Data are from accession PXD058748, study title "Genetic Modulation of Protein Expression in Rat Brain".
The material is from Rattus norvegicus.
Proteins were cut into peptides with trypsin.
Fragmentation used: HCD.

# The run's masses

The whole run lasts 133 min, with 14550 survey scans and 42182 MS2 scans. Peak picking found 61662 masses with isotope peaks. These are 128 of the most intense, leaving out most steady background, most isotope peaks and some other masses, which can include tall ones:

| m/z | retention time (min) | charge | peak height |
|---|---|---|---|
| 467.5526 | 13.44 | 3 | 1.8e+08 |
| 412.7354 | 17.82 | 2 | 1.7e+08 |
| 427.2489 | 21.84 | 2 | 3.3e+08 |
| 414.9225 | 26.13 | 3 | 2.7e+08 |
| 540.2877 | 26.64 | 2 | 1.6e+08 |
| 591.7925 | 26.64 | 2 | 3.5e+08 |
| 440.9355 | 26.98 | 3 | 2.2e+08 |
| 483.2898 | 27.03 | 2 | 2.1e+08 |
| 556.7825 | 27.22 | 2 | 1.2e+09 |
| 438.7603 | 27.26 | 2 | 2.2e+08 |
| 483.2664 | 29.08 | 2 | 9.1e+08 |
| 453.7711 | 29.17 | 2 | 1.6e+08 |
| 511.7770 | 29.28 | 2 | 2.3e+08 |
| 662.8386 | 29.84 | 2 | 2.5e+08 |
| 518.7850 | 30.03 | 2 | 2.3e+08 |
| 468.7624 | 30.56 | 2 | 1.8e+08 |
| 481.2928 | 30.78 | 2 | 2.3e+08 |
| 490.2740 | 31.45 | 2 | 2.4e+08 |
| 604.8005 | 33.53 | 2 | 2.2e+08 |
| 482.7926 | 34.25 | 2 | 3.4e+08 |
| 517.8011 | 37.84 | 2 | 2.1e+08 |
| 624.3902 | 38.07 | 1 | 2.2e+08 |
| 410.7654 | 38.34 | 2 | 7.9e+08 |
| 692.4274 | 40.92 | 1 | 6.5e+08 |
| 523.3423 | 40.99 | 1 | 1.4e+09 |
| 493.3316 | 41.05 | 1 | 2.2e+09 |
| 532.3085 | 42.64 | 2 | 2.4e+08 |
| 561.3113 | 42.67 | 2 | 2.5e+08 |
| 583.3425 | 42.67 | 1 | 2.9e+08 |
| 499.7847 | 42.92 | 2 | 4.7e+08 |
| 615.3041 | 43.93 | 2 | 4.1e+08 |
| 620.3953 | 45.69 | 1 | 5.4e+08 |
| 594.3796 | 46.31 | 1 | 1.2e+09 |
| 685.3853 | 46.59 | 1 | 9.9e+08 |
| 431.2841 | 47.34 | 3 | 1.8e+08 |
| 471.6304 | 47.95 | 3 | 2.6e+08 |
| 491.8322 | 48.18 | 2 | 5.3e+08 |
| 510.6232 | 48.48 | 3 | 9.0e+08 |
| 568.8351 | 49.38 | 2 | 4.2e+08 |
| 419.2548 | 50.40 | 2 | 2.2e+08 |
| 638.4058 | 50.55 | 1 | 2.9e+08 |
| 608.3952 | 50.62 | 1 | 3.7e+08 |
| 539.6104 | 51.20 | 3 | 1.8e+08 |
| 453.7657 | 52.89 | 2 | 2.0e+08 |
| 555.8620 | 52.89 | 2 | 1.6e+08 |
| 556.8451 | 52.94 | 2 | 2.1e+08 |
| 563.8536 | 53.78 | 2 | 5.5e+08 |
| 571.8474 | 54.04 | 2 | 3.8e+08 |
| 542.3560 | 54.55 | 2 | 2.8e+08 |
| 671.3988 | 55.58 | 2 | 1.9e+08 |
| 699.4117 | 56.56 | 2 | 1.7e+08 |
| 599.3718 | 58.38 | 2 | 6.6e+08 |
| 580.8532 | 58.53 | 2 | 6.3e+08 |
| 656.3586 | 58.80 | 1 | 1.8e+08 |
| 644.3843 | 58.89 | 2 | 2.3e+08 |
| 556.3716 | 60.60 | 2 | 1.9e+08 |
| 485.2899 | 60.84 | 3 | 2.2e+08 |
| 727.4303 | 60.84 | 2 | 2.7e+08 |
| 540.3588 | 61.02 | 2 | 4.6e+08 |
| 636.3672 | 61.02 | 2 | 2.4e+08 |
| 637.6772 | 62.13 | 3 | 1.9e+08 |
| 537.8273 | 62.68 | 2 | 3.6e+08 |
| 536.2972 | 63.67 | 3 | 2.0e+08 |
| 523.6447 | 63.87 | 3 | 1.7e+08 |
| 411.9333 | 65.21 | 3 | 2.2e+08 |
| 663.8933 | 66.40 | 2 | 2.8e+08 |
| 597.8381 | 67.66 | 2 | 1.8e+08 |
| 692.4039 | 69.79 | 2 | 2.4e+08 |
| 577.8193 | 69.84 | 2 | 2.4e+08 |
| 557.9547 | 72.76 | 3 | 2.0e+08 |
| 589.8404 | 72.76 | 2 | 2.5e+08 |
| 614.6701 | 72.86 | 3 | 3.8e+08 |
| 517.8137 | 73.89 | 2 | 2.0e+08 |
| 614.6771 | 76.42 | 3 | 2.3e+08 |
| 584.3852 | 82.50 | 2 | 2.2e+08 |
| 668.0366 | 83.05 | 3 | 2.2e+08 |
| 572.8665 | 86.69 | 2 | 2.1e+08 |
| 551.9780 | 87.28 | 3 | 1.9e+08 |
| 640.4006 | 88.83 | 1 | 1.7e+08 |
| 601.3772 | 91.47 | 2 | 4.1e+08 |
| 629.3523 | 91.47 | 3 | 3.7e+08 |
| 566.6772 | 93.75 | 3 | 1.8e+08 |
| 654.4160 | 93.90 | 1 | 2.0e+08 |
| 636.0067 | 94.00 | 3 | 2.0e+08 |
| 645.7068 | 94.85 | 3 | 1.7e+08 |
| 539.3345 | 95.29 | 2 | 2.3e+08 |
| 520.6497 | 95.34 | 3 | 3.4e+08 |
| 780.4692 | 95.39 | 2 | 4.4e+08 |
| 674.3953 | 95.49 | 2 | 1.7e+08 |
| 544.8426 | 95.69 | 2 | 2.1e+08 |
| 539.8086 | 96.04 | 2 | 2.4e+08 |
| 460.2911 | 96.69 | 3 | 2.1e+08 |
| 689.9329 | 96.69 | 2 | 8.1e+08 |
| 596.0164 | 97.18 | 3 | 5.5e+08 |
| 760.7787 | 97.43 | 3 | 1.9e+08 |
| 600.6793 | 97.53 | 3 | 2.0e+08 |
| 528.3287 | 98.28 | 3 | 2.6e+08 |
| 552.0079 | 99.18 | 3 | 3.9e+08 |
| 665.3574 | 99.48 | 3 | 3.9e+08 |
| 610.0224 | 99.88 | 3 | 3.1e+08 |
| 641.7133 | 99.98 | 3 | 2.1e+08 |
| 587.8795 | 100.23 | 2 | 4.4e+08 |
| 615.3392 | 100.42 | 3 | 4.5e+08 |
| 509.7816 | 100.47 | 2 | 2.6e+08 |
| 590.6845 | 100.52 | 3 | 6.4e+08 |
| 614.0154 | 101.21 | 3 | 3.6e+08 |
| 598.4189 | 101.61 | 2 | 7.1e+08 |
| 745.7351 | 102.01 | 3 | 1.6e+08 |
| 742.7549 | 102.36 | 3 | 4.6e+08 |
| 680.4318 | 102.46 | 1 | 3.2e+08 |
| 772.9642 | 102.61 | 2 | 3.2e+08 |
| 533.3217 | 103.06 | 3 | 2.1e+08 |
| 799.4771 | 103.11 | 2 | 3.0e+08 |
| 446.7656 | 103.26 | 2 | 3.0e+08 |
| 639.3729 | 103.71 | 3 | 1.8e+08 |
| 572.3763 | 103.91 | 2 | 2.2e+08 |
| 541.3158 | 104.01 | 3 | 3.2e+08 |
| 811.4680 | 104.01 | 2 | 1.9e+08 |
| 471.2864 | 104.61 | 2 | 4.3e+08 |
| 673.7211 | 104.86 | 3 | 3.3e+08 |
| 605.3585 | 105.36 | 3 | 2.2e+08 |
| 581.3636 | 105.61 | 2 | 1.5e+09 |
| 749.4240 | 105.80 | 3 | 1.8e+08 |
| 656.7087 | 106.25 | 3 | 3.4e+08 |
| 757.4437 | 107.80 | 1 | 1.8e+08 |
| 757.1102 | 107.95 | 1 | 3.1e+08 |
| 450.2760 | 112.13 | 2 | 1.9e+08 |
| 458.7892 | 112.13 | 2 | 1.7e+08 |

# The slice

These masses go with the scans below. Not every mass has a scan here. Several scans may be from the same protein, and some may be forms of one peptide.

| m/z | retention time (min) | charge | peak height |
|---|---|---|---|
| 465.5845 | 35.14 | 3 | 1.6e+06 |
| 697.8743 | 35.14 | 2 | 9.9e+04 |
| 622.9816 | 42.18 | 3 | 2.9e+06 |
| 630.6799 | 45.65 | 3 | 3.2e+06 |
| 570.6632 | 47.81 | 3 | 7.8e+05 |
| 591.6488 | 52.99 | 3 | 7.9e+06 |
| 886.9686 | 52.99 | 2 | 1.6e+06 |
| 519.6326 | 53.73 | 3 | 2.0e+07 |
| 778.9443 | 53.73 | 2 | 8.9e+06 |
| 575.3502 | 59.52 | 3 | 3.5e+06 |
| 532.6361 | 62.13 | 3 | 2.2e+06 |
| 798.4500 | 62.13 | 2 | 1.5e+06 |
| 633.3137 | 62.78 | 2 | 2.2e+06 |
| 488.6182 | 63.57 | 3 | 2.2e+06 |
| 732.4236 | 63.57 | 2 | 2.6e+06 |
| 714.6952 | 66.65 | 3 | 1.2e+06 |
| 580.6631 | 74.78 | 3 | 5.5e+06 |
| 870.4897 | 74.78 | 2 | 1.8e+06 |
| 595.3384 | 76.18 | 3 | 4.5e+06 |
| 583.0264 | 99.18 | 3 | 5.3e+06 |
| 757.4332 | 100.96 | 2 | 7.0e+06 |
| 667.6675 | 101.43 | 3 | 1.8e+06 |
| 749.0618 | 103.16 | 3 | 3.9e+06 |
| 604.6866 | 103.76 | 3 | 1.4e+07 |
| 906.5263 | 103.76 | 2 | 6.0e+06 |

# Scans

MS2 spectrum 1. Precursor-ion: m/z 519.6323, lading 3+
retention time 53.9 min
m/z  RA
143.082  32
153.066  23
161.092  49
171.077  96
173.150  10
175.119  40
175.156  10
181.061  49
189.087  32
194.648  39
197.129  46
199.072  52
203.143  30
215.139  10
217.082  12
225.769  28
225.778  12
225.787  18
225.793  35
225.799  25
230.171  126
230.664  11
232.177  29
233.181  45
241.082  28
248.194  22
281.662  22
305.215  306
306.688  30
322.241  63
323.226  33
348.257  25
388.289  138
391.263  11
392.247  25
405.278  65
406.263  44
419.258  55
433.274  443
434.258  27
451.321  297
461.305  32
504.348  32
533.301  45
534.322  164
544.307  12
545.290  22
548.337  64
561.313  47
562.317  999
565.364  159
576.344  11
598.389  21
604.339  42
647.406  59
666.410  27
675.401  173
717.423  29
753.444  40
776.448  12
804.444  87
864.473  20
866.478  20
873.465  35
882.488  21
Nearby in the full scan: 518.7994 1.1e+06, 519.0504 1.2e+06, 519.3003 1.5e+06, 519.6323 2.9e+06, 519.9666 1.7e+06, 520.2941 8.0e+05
Sequence: [TMTpro]-QEIESTNK[TMTpro]
Probability: 0.99
Other candidates: nothing close
What each peak is:
mz,ion
161.092,int. ST-CO
171.077,int. ST-H2O
189.087,int. ST
199.072,int. ES-H2O
217.082,int. ES
305.215,cleaved tag
405.278,a1
433.274,b1
451.321,y1
534.322,a2
544.307,b2-H2O
545.290,b2-NH3
548.337,y2-NH3
562.317,b2
565.364,y2
647.406,a3
666.410,y3
675.401,b3
753.444,y4
776.448,a4
804.444,b4
864.473,y5-H2O
873.465,b5-H2O
882.488,y5

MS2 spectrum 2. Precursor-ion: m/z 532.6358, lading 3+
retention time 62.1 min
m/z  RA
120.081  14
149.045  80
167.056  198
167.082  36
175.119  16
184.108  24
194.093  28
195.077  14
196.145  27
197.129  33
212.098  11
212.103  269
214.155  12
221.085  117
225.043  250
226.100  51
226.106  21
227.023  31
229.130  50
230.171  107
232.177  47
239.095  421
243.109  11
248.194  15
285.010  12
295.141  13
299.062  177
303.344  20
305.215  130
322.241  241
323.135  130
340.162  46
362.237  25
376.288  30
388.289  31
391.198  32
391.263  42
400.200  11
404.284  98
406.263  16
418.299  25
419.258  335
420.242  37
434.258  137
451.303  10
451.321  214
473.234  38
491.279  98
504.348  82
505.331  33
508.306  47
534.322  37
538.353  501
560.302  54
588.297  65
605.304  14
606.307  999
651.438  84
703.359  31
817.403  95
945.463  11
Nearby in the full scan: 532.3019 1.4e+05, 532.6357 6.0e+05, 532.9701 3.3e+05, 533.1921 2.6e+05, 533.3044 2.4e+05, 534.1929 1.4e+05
Sequence: [TMTpro]-EGDPNQLSK[TMTpro]
Probability: 0.99
Other candidates: nothing close
What each peak is:
mz,ion
305.215,cleaved tag
340.162,int. PNQ
406.263,a1
434.258,b1
451.321,y1
491.279,b2
538.353,y2
588.297,b3-H2O
606.307,b3
651.438,y3
703.359,b4
817.403,b5
945.463,b6

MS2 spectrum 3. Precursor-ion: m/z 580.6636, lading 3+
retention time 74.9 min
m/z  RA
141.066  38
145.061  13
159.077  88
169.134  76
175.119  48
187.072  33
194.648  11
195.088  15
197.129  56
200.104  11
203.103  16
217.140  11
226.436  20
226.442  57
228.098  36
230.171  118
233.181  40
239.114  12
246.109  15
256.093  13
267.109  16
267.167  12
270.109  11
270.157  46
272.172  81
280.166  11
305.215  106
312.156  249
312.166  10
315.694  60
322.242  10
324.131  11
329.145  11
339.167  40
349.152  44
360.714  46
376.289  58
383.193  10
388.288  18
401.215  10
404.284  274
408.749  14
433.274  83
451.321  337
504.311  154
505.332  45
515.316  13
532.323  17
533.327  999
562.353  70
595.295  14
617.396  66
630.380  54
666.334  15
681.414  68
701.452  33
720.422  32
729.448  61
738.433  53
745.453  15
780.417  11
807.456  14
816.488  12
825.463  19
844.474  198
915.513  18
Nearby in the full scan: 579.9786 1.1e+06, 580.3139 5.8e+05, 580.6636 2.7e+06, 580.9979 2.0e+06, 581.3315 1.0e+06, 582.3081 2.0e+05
Sequence: [TMTpro]-VEPVDASGTEK[TMTpro]
Probability: 0.99
Other candidates: nothing close
What each peak is:
mz,ion
141.066,int. AS-H2O
145.061,int. SG
159.077,int. AS
169.134,int. PV-CO
187.072,int. DA
197.129,int. PV
228.098,int. SGT-H2O
246.109,int. SGT
305.215,cleaved tag
312.156,int. PVD
360.714,y4-H2O²⁺
376.289,a1
383.193,int. PVDA
404.284,b1
451.321,y1
505.332,a2
515.316,b2-H2O
533.327,b2
562.353,y2-H2O
630.380,b3
681.414,y3
701.452,a4
720.422,y4-H2O
729.448,b4
738.433,y4
807.456,y5-H2O
825.463,y5
844.474,b5
915.513,b6

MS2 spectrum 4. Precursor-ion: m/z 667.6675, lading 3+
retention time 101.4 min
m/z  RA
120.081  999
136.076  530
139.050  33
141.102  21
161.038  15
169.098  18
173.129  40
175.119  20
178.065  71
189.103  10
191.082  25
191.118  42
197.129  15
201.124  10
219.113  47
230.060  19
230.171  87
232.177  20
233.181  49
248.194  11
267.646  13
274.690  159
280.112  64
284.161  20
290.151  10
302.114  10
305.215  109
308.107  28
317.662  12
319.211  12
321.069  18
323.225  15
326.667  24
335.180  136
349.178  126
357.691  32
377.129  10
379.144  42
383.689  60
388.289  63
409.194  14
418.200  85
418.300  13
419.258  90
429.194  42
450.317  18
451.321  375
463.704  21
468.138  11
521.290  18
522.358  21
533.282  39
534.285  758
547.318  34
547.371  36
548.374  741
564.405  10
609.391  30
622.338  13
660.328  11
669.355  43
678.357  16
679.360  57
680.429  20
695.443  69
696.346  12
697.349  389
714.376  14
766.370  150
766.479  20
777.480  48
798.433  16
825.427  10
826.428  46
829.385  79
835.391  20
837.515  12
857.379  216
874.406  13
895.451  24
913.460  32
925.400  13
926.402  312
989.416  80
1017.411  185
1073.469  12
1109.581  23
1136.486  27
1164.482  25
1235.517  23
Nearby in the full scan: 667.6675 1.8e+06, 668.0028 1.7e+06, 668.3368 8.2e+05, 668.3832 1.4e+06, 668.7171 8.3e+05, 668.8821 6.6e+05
Sequence: [TMTpro]-NDYC[Carbamidomethyl]C[Carbamidomethyl]FAAFPK[TMTpro]
Probability: 0.99
Other candidates: nothing close
What each peak is:
mz,ion
120.081,immonium F
136.076,immonium Y
191.118,int. FA-CO
219.113,int. FA
274.690,y2²⁺
280.112,int. C[Carbamidomethyl]F-CO
290.151,int. FAA
305.215,cleaved tag
308.107,int. C[Carbamidomethyl]F
321.069,int. C[Carbamidomethyl]C[Carbamidomethyl]
379.144,int. C[Carbamidomethyl]FA
419.258,b1
451.321,y1
468.138,int. C[Carbamidomethyl]C[Carbamidomethyl]F
534.285,b2
548.374,y2
669.355,a3
695.443,y3
697.349,b3
766.479,y4
829.385,a4
837.515,y5
857.379,b4
989.416,a5
1017.411,b5
1136.486,a6
1164.482,b6
1235.517,b7

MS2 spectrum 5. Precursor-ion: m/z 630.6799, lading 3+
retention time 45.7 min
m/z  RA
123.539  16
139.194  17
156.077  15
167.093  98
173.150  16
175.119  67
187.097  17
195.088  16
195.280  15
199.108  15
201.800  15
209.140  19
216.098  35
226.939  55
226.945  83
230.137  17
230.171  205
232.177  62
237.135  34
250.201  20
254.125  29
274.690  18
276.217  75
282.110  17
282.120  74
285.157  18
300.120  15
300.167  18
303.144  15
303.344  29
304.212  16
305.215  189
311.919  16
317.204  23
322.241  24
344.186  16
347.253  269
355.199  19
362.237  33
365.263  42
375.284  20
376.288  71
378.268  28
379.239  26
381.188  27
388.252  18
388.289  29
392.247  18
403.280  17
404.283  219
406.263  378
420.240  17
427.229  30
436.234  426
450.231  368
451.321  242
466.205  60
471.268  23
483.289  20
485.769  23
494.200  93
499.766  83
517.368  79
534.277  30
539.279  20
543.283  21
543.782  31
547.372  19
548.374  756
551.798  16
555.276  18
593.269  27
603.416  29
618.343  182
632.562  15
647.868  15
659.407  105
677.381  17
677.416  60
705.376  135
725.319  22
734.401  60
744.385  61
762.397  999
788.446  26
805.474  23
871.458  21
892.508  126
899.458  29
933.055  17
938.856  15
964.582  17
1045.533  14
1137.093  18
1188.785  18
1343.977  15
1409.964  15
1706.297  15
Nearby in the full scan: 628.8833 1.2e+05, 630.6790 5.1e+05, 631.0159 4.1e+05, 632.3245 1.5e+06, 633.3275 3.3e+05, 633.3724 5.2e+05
Sequence: [TMTpro]-TPDSGHVSQEPK[TMTpro]
Probability: 0.99
Other candidates: nothing close
What each peak is:
mz,ion
167.093,int. GH-CO
195.088,int. GH
209.140,int. HV-CO
216.098,int. SQ
237.135,int. HV
274.690,y2²⁺
282.110,int. PDS-H2O
282.120,int. SGH
300.120,int. PDS
305.215,cleaved tag
378.268,a1
381.188,int. SGHV
406.263,b1
450.231,b6²⁺
451.321,y1
494.200,int. PDSGH
499.766,b7²⁺
534.277,b8-H2O²⁺
543.283,b8²⁺
548.374,y2
593.269,int. PDSGHV
618.343,b3
659.407,y3-H2O
677.381,a4
677.416,y3
705.376,b4
734.401,a5
744.385,b5-H2O
762.397,b5
788.446,y4-NH3
805.474,y4
871.458,a6
892.508,y5
899.458,b6

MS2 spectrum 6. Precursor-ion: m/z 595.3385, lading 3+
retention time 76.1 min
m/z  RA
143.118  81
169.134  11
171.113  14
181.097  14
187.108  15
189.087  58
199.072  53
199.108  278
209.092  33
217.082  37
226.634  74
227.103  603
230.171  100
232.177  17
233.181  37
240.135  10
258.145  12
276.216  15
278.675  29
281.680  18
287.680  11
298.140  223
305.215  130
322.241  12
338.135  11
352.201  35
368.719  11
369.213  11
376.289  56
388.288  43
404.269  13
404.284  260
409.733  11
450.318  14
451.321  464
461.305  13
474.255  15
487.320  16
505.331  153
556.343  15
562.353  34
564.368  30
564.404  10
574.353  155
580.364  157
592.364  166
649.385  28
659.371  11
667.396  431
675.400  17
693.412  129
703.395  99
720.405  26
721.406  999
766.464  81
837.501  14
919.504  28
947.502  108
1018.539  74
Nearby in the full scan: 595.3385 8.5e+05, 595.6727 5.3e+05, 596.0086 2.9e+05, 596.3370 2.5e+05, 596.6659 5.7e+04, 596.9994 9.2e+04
Sequence: [TMTpro]-VTSEPEAVSEK[TMTpro]
Probability: 0.99
Other candidates: nothing close
What each peak is:
mz,ion
143.118,int. AV-CO
171.113,int. AV
187.108,int. VS
189.087,int. TS
199.072,int. SE-H2O
199.108,int. EP-CO
209.092,int. EP-H2O
217.082,int. SE
227.103,int. EP
240.135,int. AVS-H2O
258.145,int. AVS
281.680,y2-H2O²⁺
298.140,int. PEA
305.215,cleaved tag
376.289,a1
404.284,b1
451.321,y1
487.320,b2-H2O
505.331,b2
562.353,y2-H2O
564.368,a3
574.353,b3-H2O
580.364,y2
592.364,b3
649.385,y3-H2O
667.396,y3
693.412,a4
703.395,b4-H2O
721.406,b4
766.464,y4
837.501,y5
919.504,a6
947.502,b6
1018.539,b7

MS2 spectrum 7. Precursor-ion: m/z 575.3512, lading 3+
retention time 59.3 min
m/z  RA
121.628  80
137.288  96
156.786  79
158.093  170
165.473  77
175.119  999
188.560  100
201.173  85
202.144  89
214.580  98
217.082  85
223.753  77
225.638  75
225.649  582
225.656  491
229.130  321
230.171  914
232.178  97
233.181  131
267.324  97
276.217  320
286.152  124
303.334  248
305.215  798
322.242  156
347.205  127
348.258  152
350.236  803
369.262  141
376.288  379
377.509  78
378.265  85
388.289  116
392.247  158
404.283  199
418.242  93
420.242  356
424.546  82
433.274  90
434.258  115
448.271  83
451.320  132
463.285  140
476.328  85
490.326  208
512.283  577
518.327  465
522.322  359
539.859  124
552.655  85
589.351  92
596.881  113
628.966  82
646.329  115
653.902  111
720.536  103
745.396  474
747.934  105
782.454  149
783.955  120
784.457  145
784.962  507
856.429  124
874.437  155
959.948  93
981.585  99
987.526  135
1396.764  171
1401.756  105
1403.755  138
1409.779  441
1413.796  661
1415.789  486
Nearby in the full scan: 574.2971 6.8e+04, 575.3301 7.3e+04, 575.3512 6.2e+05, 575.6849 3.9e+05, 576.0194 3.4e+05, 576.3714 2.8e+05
Sequence: [TMTpro]-K[TMTpro]IEVNNATAR
Probability: 0.99
Other candidates: nothing close
What each peak is:
mz,ion
158.093,y1-NH3
175.119,y1
229.130,y2-NH3
305.215,cleaved tag
347.205,y3
369.262,b1²⁺
418.242,y4
490.326,b3²⁺
539.859,b4²⁺
596.881,b5²⁺
646.329,y6
653.902,b6²⁺
745.396,y7
856.429,y8-H2O
874.437,y8
987.526,y9

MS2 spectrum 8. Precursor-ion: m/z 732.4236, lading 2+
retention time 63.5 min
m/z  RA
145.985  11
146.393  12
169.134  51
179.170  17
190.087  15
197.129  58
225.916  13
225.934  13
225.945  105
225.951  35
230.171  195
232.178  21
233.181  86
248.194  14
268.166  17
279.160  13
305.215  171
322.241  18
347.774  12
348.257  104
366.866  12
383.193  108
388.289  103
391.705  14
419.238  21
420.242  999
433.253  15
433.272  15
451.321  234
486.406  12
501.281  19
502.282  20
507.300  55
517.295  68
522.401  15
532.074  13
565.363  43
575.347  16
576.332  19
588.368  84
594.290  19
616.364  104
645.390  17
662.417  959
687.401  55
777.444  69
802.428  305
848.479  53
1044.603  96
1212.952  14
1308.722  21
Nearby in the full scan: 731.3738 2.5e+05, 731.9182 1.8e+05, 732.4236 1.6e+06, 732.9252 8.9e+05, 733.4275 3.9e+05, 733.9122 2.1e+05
Sequence: [TMTpro]-DPVADPNK[TMTpro]
Probability: 0.99
Other candidates: nothing close
What each peak is:
mz,ion
169.134,int. PV-CO
197.129,int. PV
268.166,int. PVA
305.215,cleaved tag
383.193,int. PVAD
420.242,b1
451.321,y1
517.295,b2
565.363,y2
588.368,a3
594.290,int. PVADPN
616.364,b3
645.390,y3-NH3
662.417,y3
687.401,b4
777.444,y4
802.428,b5
848.479,y5
1044.603,y7

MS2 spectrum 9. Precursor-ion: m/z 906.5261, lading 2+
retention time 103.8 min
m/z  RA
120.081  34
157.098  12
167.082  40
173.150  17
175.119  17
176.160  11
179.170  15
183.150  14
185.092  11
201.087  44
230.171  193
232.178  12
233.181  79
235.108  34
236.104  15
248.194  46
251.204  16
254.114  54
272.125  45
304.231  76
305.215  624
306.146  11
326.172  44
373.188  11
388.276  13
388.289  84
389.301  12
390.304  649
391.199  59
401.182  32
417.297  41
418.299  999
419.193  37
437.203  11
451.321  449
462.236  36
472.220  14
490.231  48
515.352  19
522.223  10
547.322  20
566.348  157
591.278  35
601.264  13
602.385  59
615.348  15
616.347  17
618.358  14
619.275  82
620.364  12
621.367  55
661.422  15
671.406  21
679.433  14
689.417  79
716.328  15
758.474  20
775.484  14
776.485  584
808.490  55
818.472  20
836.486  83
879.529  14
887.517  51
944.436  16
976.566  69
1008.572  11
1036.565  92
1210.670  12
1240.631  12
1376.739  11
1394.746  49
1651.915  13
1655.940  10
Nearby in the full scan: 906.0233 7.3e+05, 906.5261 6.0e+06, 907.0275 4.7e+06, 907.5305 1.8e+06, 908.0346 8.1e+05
Sequence: [TMTpro]-LPSSFAEPLDK[TMTpro]
Probability: 0.99
Other candidates: nothing close
What each peak is:
mz,ion
120.081,immonium F
157.098,int. PS-CO
167.082,int. PS-H2O
185.092,int. PS
201.087,int. AE
235.108,int. SF
254.114,int. PSS-H2O
272.125,int. PSS
305.215,cleaved tag
306.146,int. SFA
326.172,int. PLD
390.304,a1
418.299,b1
419.193,int. PSSF
451.321,y1
490.231,int. PSSFA
515.352,b2
566.348,y2
602.385,b3
619.275,int. PSSFAE
661.422,y3-H2O
671.406,b4-H2O
679.433,y3
689.417,b4
758.474,y4-H2O
776.485,y4
808.490,a5
818.472,b5-H2O
836.486,b5
887.517,y5-H2O
976.566,y6
1008.572,a7
1036.565,b7
1210.670,y8
1376.739,y10-H2O
1394.746,y10

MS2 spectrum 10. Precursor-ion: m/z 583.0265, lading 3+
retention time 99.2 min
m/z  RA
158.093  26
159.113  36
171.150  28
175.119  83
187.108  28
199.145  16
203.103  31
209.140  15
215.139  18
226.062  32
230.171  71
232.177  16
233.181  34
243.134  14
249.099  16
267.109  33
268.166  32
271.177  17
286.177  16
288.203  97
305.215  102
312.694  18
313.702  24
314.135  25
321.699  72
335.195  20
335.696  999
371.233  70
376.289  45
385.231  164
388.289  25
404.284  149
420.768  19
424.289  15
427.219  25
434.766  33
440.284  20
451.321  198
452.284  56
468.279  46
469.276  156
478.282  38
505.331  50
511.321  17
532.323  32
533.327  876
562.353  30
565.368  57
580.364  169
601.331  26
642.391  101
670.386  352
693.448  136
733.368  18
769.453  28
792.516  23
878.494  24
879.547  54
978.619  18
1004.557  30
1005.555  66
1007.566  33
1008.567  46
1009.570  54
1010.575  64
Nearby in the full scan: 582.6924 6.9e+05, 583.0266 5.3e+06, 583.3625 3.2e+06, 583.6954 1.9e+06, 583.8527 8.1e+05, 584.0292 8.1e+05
Sequence: [TMTpro]-VEHVVSVLEK[TMTpro]
Probability: 0.99
Other candidates: nothing close
What each peak is:
mz,ion
159.113,int. VS-CO
171.150,int. VV-CO
187.108,int. VS
199.145,int. VV
215.139,int. LE-CO
243.134,int. LE
249.099,int. EH-H2O
267.109,int. EH
268.166,int. VVS-H2O
286.177,int. VVS
305.215,cleaved tag
335.696,b3²⁺
376.289,a1
385.231,b4²⁺
404.284,b1
434.766,b5²⁺
451.321,y1
469.276,b6-H2O²⁺
478.282,b6²⁺
505.331,a2
533.327,b2
562.353,y2-H2O
580.364,y2
642.391,a3
670.386,b3
693.448,y3
769.453,b4
792.516,y4
879.547,y5
978.619,y6

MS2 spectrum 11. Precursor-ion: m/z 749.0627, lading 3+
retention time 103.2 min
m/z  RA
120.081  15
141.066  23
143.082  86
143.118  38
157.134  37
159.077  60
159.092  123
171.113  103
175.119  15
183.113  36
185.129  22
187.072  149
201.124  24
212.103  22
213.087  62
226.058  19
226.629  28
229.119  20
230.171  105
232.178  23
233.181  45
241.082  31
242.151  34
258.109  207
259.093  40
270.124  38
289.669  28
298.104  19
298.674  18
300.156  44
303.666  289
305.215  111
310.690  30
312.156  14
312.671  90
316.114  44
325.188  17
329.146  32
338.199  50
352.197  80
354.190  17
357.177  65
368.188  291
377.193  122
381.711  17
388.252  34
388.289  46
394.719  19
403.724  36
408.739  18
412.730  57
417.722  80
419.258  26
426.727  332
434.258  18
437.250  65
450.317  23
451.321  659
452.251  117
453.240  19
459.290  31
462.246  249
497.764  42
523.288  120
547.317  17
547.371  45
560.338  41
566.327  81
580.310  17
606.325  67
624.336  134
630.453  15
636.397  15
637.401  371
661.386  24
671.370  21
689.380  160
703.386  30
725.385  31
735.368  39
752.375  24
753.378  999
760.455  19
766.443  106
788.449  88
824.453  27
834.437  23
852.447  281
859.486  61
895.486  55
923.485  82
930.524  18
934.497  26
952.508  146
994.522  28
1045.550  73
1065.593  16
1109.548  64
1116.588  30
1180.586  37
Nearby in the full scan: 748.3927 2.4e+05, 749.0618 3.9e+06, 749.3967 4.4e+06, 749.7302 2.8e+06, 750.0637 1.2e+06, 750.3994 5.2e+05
Sequence: [TMTpro]-M[Oxidation]ATEVAADALGEEWK[TMTpro]
Probability: 0.99
Other candidates: nothing close
What each peak is:
mz,ion
143.082,int. AA
143.118,int. VA-CO
157.134,int. AL-CO
159.077,int. AD-CO
159.092,immonium W
171.113,int. VA
185.129,int. AL
187.072,int. AD
201.124,int. EV-CO
229.119,int. EV
241.082,int. EE-H2O
242.151,int. VAA
258.109,int. AAD
259.093,int. EE
298.104,int. GEE-H2O
300.156,int. EVA
305.215,cleaved tag
310.690,y2-NH3²⁺
316.114,int. GEE
329.146,int. AADA
357.177,int. VAAD
451.321,y1
452.251,b1
459.290,b2-CH4SO
523.288,b2
560.338,b3-CH4SO
606.325,b3-H2O
624.336,b3
637.401,y2
689.380,b4-CH4SO
725.385,a4
735.368,b4-H2O
753.378,b4
766.443,y3
788.449,b5-CH4SO
824.453,a5
834.437,b5-H2O
852.447,b5
859.486,b6-CH4SO
895.486,y4
923.485,b6
930.524,b7-CH4SO
934.497,y5-H2O
952.508,y5
994.522,b7
1045.550,b8-CH4SO
1065.593,y6
1109.548,b8
1116.588,b9-CH4SO
1180.586,b9

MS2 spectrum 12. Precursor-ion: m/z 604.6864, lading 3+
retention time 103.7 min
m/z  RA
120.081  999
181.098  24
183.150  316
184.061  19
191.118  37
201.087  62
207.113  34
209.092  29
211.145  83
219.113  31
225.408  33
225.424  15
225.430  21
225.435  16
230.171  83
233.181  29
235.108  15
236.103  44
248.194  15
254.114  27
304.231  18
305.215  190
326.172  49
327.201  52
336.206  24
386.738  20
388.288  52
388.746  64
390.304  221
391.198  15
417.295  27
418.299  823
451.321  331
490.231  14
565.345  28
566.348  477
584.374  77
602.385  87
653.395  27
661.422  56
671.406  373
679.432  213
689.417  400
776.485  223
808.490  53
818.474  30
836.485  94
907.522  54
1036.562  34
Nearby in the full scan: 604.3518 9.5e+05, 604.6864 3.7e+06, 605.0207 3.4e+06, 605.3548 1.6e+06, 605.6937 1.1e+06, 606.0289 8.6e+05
The same neutral mass as scan 9, at another charge and at about the same time. The peaks in common include scan 9's b3, b4, b5, b7, y1, y2, y3 and y4.
Sequence: [TMTpro]-LPSSFAEPLDK[TMTpro]
Probability: 0.99
Other candidates: nothing close
What each peak is:
mz,ion
120.081,immonium F
183.150,int. PL-CO
191.118,int. FA-CO
201.087,int. AE
207.113,int. SF-CO
211.145,int. PL
219.113,int. FA
235.108,int. SF
305.215,cleaved tag
326.172,int. PLD
388.746,y4²⁺
390.304,a1
418.299,b1
451.321,y1
490.231,int. PSSFA
566.348,y2
584.374,b3-H2O
602.385,b3
661.422,y3-H2O
671.406,b4-H2O
679.432,y3
689.417,b4
776.485,y4
808.490,a5
818.474,b5-H2O
836.485,b5
907.522,b6
1036.562,b7

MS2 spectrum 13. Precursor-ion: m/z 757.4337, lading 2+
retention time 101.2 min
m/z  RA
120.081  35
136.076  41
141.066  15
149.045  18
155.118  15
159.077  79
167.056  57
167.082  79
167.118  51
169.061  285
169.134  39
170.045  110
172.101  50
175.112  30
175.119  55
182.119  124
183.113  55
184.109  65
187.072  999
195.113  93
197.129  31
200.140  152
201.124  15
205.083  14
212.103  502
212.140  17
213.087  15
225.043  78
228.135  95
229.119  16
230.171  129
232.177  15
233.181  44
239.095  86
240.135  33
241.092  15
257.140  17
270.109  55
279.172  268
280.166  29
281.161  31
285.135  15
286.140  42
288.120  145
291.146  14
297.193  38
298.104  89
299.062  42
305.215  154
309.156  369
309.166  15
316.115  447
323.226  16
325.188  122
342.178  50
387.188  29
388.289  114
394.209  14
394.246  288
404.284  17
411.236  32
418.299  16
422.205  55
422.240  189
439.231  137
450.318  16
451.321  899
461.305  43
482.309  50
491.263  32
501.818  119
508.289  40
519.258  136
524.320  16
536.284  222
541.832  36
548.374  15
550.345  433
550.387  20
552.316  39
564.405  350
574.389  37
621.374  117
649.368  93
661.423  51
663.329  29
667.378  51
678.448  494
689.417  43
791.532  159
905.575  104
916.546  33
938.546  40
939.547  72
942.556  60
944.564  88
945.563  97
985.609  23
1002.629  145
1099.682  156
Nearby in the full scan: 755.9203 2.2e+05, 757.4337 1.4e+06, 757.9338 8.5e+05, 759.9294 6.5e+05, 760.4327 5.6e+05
Sequence: [Acetyl]-SGEVPPNINIK[TMTpro]
Probability: 0.99
Other candidates: nothing close
What each peak is:
mz,ion
159.077,a2
167.118,int. PP-CO
169.061,b2-H2O
169.134,int. VP-CO
184.109,int. PN-CO
187.072,b2
195.113,int. PP
197.129,int. VP
200.140,int. NI-CO
201.124,int. EV-CO
212.103,int. PN
228.135,int. NI
229.119,int. EV
286.140,int. GEV
288.120,a3
298.104,b3-H2O
305.215,cleaved tag
309.156,int. PPN
316.115,b3
325.188,int. PNI
342.178,int. NIN
422.240,int. PPNI
439.231,int. PNIN
451.321,y1
501.818,y6²⁺
536.284,int. PPNIN
541.832,y7-NH3²⁺
550.345,y7²⁺
552.316,int. PNINI
564.405,y2
649.368,int. PPNINI
661.423,y3-NH3
678.448,y3
791.532,y4
905.575,y5
985.609,y6-NH3
1002.629,y6
1099.682,y7

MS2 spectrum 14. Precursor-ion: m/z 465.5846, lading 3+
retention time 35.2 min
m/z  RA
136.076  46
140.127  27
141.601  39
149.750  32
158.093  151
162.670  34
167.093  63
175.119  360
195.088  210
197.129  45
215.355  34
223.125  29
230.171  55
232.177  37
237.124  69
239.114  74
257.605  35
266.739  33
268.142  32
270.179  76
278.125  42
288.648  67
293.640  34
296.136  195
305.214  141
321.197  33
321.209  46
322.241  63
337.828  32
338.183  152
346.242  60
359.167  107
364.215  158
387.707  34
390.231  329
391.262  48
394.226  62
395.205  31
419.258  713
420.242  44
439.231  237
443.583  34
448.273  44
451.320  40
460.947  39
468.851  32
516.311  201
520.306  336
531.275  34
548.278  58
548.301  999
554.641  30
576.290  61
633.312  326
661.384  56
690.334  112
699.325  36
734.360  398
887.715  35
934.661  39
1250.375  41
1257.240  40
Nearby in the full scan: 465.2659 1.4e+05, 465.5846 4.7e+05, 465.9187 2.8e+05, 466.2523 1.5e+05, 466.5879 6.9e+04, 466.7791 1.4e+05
Sequence: [TMTpro]-NEITGHTYR
Probability: 0.99
Other candidates: nothing close
What each peak is:
mz,ion
136.076,immonium Y
158.093,y1-NH3
167.093,int. GH-CO
175.119,y1
195.088,int. GH
239.114,int. HT
278.125,int. TGH-H2O
288.648,y4²⁺
296.136,int. TGH
305.214,cleaved tag
338.183,y2
359.167,y6-NH3²⁺
391.262,a1
419.258,b1
439.231,y3
520.306,a2
531.275,b2-NH3
548.301,b2
576.290,y4
633.312,y5
661.384,b3
734.360,y6

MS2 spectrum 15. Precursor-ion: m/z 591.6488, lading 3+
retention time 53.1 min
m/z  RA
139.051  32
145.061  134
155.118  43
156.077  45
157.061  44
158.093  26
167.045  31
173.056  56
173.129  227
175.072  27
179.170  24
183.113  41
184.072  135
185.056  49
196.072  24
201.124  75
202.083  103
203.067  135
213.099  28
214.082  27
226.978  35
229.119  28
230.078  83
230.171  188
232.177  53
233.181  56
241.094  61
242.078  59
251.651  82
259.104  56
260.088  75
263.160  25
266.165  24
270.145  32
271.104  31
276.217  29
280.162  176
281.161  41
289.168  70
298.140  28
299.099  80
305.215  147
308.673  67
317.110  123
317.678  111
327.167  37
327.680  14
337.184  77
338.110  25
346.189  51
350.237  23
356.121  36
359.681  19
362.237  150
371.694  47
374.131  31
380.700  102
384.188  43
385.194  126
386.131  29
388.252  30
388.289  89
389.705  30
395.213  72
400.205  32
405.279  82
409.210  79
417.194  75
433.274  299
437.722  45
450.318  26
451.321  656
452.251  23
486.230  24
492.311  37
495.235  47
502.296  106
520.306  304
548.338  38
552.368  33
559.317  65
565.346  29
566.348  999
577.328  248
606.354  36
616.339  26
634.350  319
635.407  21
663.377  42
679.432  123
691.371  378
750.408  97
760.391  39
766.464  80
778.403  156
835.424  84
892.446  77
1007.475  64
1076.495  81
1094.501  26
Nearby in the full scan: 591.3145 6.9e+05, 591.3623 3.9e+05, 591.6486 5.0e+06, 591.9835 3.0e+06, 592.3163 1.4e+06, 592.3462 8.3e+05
Sequence: [TMTpro]-GASGGGSGGDSLDK[TMTpro]
Probability: 0.99
Other candidates: nothing close
What each peak is:
mz,ion
145.061,int. SG
173.056,int. GD
173.129,int. SL-CO
175.072,int. DS-CO
183.113,int. SL-H2O
184.072,int. SGG-H2O
185.056,int. DS-H2O
201.124,int. SL
202.083,int. SGG
203.067,int. DS
229.119,int. LD
230.078,int. GGD
242.078,int. GDS-H2O
259.104,int. SGGG
260.088,int. GDS
305.215,cleaved tag
317.110,int. SGGD
362.237,b1
405.279,a2
433.274,b2
451.321,y1
492.311,a3
502.296,b3-H2O
520.306,b3
548.338,y2-H2O
559.317,b4-H2O
566.348,y2
577.328,b4
606.354,a5
616.339,b5-H2O
634.350,b5
663.377,a6
679.432,y3
691.371,b6
750.408,a7
760.391,b7-H2O
766.464,y4
778.403,b7
835.424,b8
892.446,b9
1007.475,b10
1076.495,b11-H2O
1094.501,b11

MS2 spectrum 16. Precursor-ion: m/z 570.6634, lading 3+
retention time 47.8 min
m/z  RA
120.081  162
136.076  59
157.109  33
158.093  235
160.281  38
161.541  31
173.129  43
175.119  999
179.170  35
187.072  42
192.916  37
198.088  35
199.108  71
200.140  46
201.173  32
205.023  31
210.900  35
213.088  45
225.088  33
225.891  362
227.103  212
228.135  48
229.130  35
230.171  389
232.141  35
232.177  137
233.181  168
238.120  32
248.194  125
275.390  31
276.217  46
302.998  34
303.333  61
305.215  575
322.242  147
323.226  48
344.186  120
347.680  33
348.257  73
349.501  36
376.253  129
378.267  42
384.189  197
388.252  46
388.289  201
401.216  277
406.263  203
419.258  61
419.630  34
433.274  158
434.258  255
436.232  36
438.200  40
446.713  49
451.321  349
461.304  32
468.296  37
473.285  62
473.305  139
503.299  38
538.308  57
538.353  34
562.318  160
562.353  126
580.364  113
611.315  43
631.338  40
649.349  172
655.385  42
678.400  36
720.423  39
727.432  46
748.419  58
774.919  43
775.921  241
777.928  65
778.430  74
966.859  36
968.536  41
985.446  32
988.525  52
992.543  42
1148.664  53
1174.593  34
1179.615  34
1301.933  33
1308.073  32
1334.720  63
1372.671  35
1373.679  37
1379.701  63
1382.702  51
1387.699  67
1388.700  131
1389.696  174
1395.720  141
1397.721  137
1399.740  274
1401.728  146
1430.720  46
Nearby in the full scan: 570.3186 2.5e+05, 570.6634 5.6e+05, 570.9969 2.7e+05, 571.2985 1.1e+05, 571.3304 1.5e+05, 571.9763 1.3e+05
Sequence: [TMTpro]-AGESVEK[TMTpro]PER
Probability: 0.99
Other candidates: nothing close
What each peak is:
mz,ion
157.109,y1-H2O
158.093,y1-NH3
175.119,y1
305.215,cleaved tag
348.257,a1
376.253,b1
384.189,y3-NH3
401.216,y3
433.274,b2
562.318,b3
631.338,b4-H2O
649.349,b4
655.385,b7²⁺
720.423,a5
748.419,b5
1148.664,y7
1334.720,y9

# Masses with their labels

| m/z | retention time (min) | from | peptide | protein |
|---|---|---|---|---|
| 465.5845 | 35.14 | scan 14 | [TMTpro]-NEITGHTYR | Dennd5b |
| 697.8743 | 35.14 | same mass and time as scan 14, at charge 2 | [TMTpro]-NEITGHTYR | Dennd5b |
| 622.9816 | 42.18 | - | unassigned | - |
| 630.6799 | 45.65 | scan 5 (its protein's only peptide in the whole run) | [TMTpro]-TPDSGHVSQEPK[TMTpro] | Rap1gap (rests on one peptide) |
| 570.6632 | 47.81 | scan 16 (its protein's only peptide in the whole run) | [TMTpro]-AGESVEK[TMTpro]PER | Dnmt1 (rests on one peptide) |
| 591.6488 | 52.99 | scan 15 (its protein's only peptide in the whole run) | [TMTpro]-GASGGGSGGDSLDK[TMTpro] | Pank4 (rests on one peptide) |
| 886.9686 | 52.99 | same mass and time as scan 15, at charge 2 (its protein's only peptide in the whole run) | [TMTpro]-GASGGGSGGDSLDK[TMTpro] | Pank4 (rests on one peptide) |
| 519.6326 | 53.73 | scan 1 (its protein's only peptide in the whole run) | [TMTpro]-QEIESTNK[TMTpro] | Itsn1 (rests on one peptide) |
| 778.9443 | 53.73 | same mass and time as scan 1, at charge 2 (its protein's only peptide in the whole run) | [TMTpro]-QEIESTNK[TMTpro] | Itsn1 (rests on one peptide) |
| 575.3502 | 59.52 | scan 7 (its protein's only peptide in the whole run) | [TMTpro]-K[TMTpro]IEVNNATAR | Rbfox1 (rests on one peptide) |
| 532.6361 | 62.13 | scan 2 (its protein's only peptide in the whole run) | [TMTpro]-EGDPNQLSK[TMTpro] | S100g (rests on one peptide) |
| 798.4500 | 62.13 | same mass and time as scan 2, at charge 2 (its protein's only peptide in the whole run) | [TMTpro]-EGDPNQLSK[TMTpro] | S100g (rests on one peptide) |
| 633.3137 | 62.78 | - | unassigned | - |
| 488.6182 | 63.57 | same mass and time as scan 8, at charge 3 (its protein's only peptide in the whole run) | [TMTpro]-DPVADPNK[TMTpro] | Nampt (rests on one peptide) |
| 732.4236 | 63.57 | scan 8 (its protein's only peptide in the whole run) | [TMTpro]-DPVADPNK[TMTpro] | Nampt (rests on one peptide) |
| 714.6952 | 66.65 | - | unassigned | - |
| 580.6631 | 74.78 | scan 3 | [TMTpro]-VEPVDASGTEK[TMTpro] | Aldh9a1 |
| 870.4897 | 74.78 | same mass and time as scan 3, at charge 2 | [TMTpro]-VEPVDASGTEK[TMTpro] | Aldh9a1 |
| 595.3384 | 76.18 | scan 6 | [TMTpro]-VTSEPEAVSEK[TMTpro] | Map2 |
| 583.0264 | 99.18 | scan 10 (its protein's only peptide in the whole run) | [TMTpro]-VEHVVSVLEK[TMTpro] | Uggt1 (rests on one peptide) |
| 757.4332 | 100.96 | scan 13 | [Acetyl]-SGEVPPNINIK[TMTpro] | Sfxn1 |
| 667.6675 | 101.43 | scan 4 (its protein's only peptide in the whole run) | [TMTpro]-NDYC[Carbamidomethyl]C[Carbamidomethyl]FAAFPK[TMTpro] | Chl1 (rests on one peptide) |
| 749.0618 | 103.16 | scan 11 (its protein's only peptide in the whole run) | [TMTpro]-M[Oxidation]ATEVAADALGEEWK[TMTpro] | Rps6 (rests on one peptide) |
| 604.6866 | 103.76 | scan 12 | [TMTpro]-LPSSFAEPLDK[TMTpro] | Map2 |
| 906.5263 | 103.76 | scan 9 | [TMTpro]-LPSSFAEPLDK[TMTpro] | Map2 |

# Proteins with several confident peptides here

- Scans 6, 9 and 12: 2 peptides of Microtubule-associated protein 2 (Map2, P15146). These scans cover residues 167-177 and 520-530 of its 1861 residues.